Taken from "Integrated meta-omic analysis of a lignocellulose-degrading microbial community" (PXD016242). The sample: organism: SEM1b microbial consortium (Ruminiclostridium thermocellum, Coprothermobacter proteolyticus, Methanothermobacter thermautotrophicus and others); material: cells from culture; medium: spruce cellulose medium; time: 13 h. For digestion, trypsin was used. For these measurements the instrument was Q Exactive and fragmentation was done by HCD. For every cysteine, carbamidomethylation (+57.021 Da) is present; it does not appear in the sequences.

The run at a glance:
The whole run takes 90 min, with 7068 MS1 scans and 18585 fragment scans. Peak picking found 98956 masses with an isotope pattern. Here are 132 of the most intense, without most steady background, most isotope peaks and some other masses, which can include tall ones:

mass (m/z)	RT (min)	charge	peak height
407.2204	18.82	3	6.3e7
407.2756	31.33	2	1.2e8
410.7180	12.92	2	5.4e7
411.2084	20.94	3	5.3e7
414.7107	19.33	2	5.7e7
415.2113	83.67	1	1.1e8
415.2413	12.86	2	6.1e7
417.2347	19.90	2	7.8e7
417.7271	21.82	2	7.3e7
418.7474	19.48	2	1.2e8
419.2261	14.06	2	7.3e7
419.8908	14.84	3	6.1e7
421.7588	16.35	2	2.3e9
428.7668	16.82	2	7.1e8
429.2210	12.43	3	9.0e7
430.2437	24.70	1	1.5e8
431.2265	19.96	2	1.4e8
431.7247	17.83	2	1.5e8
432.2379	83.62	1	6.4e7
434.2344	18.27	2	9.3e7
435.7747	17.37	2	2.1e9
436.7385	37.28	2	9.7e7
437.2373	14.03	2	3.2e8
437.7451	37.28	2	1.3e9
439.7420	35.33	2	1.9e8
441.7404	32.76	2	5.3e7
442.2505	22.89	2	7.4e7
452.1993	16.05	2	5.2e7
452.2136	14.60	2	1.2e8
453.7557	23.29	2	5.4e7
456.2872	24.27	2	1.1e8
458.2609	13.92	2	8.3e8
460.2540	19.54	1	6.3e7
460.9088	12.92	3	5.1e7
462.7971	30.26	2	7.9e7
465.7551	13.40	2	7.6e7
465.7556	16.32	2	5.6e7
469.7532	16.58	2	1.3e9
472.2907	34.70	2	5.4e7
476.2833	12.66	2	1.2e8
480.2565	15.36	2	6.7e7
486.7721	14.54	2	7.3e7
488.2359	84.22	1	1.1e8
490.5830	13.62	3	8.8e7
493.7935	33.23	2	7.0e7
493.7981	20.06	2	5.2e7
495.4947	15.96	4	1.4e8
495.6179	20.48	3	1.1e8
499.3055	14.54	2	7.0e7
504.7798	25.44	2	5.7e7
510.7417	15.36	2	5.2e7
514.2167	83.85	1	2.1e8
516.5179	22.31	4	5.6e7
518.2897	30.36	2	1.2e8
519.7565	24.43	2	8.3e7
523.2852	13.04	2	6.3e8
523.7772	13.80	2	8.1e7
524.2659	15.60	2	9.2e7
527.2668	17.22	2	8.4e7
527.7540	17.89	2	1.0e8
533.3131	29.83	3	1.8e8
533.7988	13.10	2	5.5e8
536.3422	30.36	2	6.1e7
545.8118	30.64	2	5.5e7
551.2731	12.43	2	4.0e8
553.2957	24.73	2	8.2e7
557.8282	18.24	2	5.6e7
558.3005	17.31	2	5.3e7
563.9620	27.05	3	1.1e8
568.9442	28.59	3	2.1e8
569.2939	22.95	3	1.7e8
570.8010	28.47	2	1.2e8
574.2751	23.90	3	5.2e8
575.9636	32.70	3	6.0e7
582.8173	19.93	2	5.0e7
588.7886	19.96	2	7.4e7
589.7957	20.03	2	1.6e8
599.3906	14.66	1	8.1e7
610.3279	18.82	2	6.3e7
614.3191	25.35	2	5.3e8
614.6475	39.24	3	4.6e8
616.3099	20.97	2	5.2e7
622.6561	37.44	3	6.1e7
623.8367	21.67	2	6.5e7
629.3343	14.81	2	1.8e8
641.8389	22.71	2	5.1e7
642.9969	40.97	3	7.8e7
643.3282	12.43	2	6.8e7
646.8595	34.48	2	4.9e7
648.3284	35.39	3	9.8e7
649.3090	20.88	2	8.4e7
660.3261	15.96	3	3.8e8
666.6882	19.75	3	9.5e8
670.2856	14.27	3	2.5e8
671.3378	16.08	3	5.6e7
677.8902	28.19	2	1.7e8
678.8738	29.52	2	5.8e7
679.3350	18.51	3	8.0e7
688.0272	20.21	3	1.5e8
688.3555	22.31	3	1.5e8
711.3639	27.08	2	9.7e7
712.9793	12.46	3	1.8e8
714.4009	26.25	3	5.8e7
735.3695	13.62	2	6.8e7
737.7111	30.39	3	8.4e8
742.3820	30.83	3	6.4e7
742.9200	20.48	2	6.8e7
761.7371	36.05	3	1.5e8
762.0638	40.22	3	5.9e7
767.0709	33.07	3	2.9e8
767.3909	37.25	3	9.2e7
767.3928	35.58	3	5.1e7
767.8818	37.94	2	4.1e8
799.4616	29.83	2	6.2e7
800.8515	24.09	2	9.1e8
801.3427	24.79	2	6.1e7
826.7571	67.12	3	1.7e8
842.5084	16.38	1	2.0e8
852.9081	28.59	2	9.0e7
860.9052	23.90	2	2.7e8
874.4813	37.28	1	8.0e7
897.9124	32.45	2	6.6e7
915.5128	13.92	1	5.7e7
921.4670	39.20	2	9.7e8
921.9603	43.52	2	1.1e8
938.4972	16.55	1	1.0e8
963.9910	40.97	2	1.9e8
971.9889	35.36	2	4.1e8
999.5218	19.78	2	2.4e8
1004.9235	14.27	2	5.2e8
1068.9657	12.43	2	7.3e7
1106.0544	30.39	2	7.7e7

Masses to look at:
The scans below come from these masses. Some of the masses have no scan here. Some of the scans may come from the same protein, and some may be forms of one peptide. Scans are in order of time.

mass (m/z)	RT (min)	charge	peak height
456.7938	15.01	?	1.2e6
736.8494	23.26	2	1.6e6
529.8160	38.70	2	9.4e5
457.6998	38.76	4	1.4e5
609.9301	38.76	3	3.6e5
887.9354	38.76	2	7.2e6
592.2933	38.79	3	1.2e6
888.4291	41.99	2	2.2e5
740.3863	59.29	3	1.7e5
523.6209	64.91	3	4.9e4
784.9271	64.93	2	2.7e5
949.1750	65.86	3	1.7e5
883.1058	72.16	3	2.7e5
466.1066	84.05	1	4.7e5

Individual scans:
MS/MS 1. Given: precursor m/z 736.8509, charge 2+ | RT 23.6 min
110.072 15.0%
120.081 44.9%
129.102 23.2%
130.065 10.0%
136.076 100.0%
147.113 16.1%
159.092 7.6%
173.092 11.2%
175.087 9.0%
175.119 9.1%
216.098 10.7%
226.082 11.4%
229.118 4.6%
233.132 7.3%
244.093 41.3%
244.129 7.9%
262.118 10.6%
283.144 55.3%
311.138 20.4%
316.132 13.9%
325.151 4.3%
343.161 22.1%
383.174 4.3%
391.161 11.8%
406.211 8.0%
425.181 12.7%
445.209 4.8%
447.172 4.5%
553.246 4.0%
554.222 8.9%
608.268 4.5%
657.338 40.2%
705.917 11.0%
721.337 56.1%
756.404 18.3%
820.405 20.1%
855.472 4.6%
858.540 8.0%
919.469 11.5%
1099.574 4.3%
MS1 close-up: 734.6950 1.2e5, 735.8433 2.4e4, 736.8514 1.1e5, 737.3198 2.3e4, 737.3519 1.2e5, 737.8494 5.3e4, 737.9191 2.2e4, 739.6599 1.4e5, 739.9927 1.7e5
Candidate: unassigned

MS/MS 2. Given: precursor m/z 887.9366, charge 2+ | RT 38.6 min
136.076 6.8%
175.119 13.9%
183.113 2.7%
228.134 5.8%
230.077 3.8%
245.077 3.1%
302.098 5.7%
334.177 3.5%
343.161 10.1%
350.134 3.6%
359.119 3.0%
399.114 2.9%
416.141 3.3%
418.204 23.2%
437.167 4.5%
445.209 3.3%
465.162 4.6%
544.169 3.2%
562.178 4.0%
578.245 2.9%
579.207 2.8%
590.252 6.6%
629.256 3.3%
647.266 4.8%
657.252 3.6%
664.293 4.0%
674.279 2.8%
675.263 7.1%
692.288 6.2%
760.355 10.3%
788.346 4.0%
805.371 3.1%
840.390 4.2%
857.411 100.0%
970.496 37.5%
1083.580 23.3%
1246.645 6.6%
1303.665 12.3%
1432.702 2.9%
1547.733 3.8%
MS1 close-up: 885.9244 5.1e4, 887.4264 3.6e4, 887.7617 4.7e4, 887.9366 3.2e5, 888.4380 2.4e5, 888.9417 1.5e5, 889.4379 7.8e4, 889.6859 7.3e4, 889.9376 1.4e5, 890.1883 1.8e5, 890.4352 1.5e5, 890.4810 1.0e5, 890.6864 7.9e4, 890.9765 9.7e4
Candidate: LNDEGYILPGLGDAGDR
Estimated confidence: 0.99
Peak assignments:
136.076 imm Y
175.119 y1
228.134 b2
230.077 internal ND
245.077 internal DE
302.098 internal DEG
334.177 internal GYI
343.161 b3
350.134 internal EGY
359.119 internal NDE
416.141 internal NDEG
418.204 y4
465.162 internal DEGY
590.252 y6
664.293 a6
674.279 b6-H2O
675.263 b6-NH3
692.288 b6
760.355 y8
788.346 b7-NH3
805.371 b7
840.390 y9-NH3
857.411 y9
970.496 y10
1083.580 y11
1246.645 y12
1303.665 y13
1432.702 y14
1547.733 y15

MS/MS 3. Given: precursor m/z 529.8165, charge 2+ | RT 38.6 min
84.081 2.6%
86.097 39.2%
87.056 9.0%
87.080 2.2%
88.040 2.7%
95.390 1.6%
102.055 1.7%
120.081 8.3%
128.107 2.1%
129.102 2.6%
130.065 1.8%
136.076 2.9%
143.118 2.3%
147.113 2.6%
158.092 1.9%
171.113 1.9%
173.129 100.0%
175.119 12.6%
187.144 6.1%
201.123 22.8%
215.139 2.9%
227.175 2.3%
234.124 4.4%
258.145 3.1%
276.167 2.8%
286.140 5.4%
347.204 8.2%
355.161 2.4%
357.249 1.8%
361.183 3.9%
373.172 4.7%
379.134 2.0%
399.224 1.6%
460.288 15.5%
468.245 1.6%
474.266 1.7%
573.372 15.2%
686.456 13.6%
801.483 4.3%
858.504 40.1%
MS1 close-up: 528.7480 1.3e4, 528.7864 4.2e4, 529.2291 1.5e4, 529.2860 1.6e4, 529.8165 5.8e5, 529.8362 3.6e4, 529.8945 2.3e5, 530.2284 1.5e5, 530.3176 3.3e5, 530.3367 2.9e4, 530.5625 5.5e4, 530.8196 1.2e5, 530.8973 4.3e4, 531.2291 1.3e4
Candidate: SLGDLLLATR
Estimated confidence: 0.99
Peak assignments:
86.097 imm L/I
88.040 imm D
143.118 internal LG-CO
158.092 y1-NH3
171.113 internal LG
173.129 a2
175.119 y1
201.123 b2
227.175 internal LL
258.145 b3
276.167 y2
286.140 internal LGD
347.204 y3
355.161 b4-H2O
373.172 b4
399.224 internal LGDL
460.288 y4
468.245 b5-H2O
573.372 y5
686.456 y6
801.483 y7
858.504 y8

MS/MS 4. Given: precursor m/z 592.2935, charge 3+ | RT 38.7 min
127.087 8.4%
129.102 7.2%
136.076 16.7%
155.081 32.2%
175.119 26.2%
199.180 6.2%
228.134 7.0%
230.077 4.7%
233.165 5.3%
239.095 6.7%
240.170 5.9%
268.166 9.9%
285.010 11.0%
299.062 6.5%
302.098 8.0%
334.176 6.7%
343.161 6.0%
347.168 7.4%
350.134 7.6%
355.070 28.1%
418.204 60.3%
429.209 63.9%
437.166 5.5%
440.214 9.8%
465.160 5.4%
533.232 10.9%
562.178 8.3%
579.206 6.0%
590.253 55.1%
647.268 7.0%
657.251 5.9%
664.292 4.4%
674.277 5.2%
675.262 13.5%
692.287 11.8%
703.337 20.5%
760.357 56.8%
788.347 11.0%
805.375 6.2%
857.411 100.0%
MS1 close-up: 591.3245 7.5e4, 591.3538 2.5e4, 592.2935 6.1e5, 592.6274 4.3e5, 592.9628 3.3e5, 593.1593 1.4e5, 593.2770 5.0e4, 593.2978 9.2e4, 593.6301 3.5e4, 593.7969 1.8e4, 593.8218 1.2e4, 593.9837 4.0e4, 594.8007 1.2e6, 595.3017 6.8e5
The same neutral mass as scan 2, at another charge and at about the same time. Recurring here: scan 2's b3, b6, b7, y1, y4, y6, y8 and y9.
Candidate: LNDEGYILPGLGDAGDR
Estimated confidence: 0.99
Peak assignments:
127.087 internal PG-CO
136.076 imm Y
155.081 internal PG
175.119 y1
228.134 b2
230.077 internal ND
268.166 internal LPG
302.098 internal DEG
334.176 internal GYI
343.161 b3
347.168 y3
350.134 internal EGY
418.204 y4
429.209 y9++
440.214 internal PGLGD
465.160 internal DEGY
533.232 y5
590.253 y6
664.292 a6
674.277 b6-H2O
675.262 b6-NH3
692.287 b6
703.337 y7
760.357 y8
788.347 b7-NH3
805.375 b7
857.411 y9

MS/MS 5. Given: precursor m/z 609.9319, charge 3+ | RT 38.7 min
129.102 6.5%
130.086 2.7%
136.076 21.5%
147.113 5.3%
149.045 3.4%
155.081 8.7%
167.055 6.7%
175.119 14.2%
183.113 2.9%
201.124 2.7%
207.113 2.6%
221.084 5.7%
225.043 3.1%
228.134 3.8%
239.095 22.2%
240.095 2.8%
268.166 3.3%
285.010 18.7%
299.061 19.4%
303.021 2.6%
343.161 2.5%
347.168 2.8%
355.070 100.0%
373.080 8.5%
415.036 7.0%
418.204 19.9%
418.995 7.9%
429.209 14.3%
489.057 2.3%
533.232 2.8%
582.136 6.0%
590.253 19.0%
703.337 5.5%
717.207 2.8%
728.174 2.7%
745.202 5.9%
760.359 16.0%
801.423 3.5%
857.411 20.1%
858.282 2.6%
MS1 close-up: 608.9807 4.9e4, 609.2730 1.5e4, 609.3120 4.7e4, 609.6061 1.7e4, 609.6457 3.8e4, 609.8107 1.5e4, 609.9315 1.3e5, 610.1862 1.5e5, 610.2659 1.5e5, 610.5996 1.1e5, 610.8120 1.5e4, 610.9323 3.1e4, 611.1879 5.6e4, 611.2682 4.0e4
Compared with scan 4, the neutral mass is about 52.92 Da heavier. The peaks in common include that scan's y3, y4, y5, y6, y7, y8, y9 and y9++. Shifted by that mass: that scan's b6 to 745.202, b7 to 858.282.
Candidate: LNDEGYILPGLGDAGDR, carrying an iron(III) ion in place of three protons (+52.911 Da) at an undetermined site
Estimated confidence: 0.90
Peak assignments:
136.076 imm Y
175.119 y1
228.134 b2
268.166 internal LPG
343.161 b3
347.168 y3
418.204 y4
429.209 y9++
533.232 y5
582.136 b5
590.253 y6
703.337 y7
717.207 a6
728.174 b6-NH3
745.202 b6
760.359 y8
857.411 y9
858.282 b7

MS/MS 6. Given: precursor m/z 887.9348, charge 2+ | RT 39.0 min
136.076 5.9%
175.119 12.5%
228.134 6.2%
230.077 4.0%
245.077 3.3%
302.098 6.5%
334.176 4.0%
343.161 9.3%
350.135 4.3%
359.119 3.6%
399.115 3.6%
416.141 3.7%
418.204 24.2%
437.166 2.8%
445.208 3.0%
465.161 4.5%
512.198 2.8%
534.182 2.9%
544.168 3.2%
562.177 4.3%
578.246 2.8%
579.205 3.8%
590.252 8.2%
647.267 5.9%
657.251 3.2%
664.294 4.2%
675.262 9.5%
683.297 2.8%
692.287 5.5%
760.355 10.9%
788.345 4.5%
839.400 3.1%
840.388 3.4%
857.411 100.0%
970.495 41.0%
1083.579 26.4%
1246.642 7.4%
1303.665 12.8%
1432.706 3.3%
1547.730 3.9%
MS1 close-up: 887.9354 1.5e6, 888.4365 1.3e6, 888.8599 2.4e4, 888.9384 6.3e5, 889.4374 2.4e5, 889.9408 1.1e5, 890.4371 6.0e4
Same precursor as scan 2 and at about the same time. Recurring here: that scan's y8, y9, y10, y11, y12, y13, y14 and y15.
Candidate: LNDEGYILPGLGDAGDR
Estimated confidence: 0.99
Peak assignments:
136.076 imm Y
175.119 y1
228.134 b2
230.077 internal ND
245.077 internal DE
302.098 internal DEG
334.176 internal GYI
343.161 b3
350.135 internal EGY
359.119 internal NDE
416.141 internal NDEG
418.204 y4
465.161 internal DEGY
512.198 b5-NH3
590.252 y6
664.294 a6
675.262 b6-NH3
692.287 b6
760.355 y8
788.345 b7-NH3
839.400 y9-H2O
840.388 y9-NH3
857.411 y9
970.495 y10
1083.579 y11
1246.642 y12
1303.665 y13
1432.706 y14
1547.730 y15

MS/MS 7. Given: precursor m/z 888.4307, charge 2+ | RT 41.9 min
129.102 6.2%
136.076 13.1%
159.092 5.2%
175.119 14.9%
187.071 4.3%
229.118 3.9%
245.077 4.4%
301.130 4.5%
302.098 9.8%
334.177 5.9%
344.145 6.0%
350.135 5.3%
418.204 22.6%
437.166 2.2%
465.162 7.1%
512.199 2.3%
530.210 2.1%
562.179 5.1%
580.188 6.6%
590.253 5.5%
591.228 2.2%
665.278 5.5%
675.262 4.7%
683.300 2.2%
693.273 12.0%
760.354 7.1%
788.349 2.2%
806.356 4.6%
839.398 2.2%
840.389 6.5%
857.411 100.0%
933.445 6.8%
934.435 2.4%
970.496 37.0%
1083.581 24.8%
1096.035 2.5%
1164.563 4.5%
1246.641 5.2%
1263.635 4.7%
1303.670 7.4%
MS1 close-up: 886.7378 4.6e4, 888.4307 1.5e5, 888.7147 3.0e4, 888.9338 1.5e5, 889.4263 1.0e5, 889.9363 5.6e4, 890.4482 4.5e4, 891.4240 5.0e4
Relative to scan 4, the neutral mass is about 0.99 Da heavier. The peaks in common include scan 4's y1, y4, y6, y8 and y9. Shifted by that mass: scan 4's b2 to 229.118, b3 to 344.145, b6 to 693.273, b7 to 806.356.
Candidate: LN[+0.9840]DEGYILPGLGDAGDR
Estimated confidence: 0.98
Peak assignments:
136.076 imm Y
175.119 y1
187.071 internal EG
229.118 b2
245.077 internal DE
302.098 internal DEG
334.177 internal GYI
344.145 b3
350.135 internal EGY
418.204 y4
465.162 internal DEGY
512.199 b5-H2O
530.210 b5
590.253 y6
665.278 a6
675.262 b6-H2O
693.273 b6
760.354 y8
788.349 b7-H2O
806.356 b7
839.398 y9-H2O
840.389 y9-NH3
857.411 y9
970.496 y10
1083.581 y11
1246.641 y12
1303.670 y13

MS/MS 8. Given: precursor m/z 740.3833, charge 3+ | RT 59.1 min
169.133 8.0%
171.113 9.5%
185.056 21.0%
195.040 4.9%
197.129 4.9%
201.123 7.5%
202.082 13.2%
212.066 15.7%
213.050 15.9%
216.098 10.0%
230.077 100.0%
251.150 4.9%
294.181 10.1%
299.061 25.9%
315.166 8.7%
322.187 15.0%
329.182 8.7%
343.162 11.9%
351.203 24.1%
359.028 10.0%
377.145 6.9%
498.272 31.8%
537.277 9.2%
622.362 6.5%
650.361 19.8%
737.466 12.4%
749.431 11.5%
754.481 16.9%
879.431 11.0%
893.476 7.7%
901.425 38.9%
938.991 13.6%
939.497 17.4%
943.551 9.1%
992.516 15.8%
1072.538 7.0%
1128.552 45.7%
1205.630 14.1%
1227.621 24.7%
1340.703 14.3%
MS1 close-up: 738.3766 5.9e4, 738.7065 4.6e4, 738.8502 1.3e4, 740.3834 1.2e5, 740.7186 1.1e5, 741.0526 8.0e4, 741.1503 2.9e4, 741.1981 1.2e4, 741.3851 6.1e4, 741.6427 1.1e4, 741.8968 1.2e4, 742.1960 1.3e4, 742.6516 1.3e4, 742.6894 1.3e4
Candidate: DNISQLAHLVGGICGSVFGFK
Estimated confidence: 0.99
Peak assignments:
171.113 internal GI
201.123 internal IS
202.082 a2
212.066 b2-H2O
213.050 b2-NH3
216.098 internal SQ
230.077 b2
251.150 internal HL
294.181 y2
315.166 a3
322.187 internal LAH
329.182 internal ISQ
343.162 b3
351.203 y3
498.272 y4
879.431 b8
901.425 y8
938.991 y18++
939.497 y18++ iso1
992.516 b9
1128.552 y11
1205.630 b12
1227.621 y12
1340.703 y13

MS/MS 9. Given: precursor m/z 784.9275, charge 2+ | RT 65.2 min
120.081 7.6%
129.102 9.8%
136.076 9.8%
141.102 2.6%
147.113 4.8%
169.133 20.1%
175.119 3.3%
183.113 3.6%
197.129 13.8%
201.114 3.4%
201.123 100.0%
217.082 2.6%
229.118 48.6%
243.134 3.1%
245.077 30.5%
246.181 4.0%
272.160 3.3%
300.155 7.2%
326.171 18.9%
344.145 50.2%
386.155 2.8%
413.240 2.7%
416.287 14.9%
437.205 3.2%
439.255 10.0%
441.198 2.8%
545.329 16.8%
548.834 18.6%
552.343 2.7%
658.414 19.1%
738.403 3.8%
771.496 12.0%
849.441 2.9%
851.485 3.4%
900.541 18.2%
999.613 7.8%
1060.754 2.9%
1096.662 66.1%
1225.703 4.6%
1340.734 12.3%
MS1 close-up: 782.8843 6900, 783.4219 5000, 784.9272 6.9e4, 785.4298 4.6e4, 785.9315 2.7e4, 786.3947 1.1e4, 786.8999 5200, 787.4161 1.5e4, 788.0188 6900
Candidate: DLDEPVEIIEGLVK
Estimated confidence: 0.99
Peak assignments:
129.102 y1-H2O
147.113 y1
169.133 internal PV-CO
197.129 internal PV
201.123 a2
217.082 internal DE-CO
229.118 b2
243.134 internal EI
245.077 internal DE
246.181 y2
300.155 internal IEG
326.171 internal EPV
344.145 b3
413.240 internal IIEG
416.287 y4
439.255 internal PVEI
441.198 internal DEPV
545.329 y5
548.834 y10++
552.343 internal PVEII
658.414 y6
771.496 y7
900.541 y8
999.613 y9
1096.662 y10
1225.703 y11
1340.734 y12

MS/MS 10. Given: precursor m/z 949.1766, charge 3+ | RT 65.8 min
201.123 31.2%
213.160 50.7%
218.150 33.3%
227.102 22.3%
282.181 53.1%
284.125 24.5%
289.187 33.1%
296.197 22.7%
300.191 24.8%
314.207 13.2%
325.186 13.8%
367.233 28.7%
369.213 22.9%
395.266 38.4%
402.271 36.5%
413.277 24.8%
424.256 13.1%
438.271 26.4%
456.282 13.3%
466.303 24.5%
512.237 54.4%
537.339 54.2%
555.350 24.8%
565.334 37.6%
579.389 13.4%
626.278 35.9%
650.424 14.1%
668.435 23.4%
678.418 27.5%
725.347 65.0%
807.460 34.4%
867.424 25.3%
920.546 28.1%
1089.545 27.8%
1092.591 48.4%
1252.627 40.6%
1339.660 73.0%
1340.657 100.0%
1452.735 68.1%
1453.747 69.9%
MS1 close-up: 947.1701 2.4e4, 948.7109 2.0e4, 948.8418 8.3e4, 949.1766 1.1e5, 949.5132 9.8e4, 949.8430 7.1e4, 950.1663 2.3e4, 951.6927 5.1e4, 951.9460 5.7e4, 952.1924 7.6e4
Candidate: VLSIIAAPEGIDNVLSCGDIELYLAAK via the M+1 peak
Estimated confidence: 0.95
Lower-ranked matches: VLSIIAAPEGIDN[+0.9840]VLSCGDIELYLAAK (confidence 0.05)
Peak assignments (best match):
201.123 y2-NH3
213.160 b2
218.150 y2
227.102 internal PE
282.181 b3-H2O
284.125 internal PEG
289.187 y3
296.197 internal LSI-H2O
300.191 b3
314.207 internal LSI
395.266 b4-H2O
402.271 y4
413.277 b4
512.237 internal PEGID
565.334 y5
579.389 b6-H2O
626.278 internal PEGIDN
650.424 b7-H2O
668.435 b7
678.418 y6
807.460 y7
920.546 y8
1092.591 y10
1252.627 y11
1339.660 y12
1340.657 y12 iso1
1452.735 y13
1453.747 y13 iso1

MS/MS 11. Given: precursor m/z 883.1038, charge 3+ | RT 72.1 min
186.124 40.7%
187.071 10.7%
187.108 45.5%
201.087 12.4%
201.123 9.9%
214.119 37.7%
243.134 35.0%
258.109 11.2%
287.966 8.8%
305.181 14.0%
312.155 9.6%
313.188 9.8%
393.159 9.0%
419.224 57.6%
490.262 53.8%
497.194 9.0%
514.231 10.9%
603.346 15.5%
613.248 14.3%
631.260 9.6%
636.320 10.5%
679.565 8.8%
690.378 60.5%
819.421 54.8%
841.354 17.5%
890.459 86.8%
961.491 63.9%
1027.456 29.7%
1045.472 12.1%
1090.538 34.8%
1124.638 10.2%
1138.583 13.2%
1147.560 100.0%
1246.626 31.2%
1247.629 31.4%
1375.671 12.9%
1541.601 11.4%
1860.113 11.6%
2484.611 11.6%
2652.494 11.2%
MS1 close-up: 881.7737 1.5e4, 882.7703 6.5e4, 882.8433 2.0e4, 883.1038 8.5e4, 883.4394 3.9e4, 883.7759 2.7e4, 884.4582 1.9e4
Candidate: SVEDAEELTALLEVGEAAESIANSAK via the M+1 peak
Estimated confidence: 0.99
Peak assignments:
187.071 internal DA
187.108 b2
201.087 internal AE
201.123 y2-NH3
243.134 internal EL
258.109 internal GEA
305.181 y3
419.224 y4
490.262 y5
603.346 y6
613.248 b6-H2O
631.260 b6
690.378 y7
819.421 y8
890.459 y9
961.491 y10
1027.456 b10-H2O
1045.472 b10
1090.538 y11
1147.560 y12
1246.626 y13
1247.629 y13 iso1
1375.671 y14

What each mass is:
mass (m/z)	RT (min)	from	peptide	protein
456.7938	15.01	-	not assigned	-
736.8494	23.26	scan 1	not assigned	-
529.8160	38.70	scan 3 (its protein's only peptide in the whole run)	SLGDLLLATR	Potassium channel family protein (A0A7J4MY91) (rests on one peptide)
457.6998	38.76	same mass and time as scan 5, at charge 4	LNDEGYILPGLGDAGDR, carrying an iron(III) ion in place of three protons (+52.911 Da) at an undetermined site	upp
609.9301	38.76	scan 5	LNDEGYILPGLGDAGDR with an iron(III) ion in place of three protons (+52.911 Da) (unlocalised)	upp
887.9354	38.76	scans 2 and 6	LNDEGYILPGLGDAGDR	upp
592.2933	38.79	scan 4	LNDEGYILPGLGDAGDR	upp
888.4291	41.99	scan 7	LN[+0.9840]DEGYILPGLGDAGDR	upp
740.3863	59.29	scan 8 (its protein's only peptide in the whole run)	DNISQLAHLVGGICGSVFGFK	Rhomboid family protein (A3DC19) (rests on one peptide)
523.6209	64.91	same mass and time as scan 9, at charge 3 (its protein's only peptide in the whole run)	DLDEPVEIIEGLVK	Energy-converting hydrogenase B subunit L EhbL (A0A842YP62) (rests on one peptide)
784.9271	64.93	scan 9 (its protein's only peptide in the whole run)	DLDEPVEIIEGLVK	Energy-converting hydrogenase B subunit L EhbL (A0A842YP62) (rests on one peptide)
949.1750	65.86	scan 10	VLSIIAAPEGIDNVLSCGDIELYLAAK via the M+1 peak	upp
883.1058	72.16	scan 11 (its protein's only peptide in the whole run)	SVEDAEELTALLEVGEAAESIANSAK via the M+1 peak	Potassium channel family protein (A0A7J4MY91) (rests on one peptide)
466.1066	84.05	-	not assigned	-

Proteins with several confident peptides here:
- Scans 2, 4, 5, 6, 7 and 10: 2 peptides of Uracil phosphoribosyltransferase (upp, B5Y8G7, Coprothermobacter proteolyticus). These scans cover residues 154-180 and 184-200 of its 205 residues.
- Scans 3 and 11: 2 peptides of Potassium channel family protein (HA285_07050, A0A7J4MY91, Methanothermobacter thermautotrophicus). These scans cover residues 62-87 and 129-138 of its 198 residues.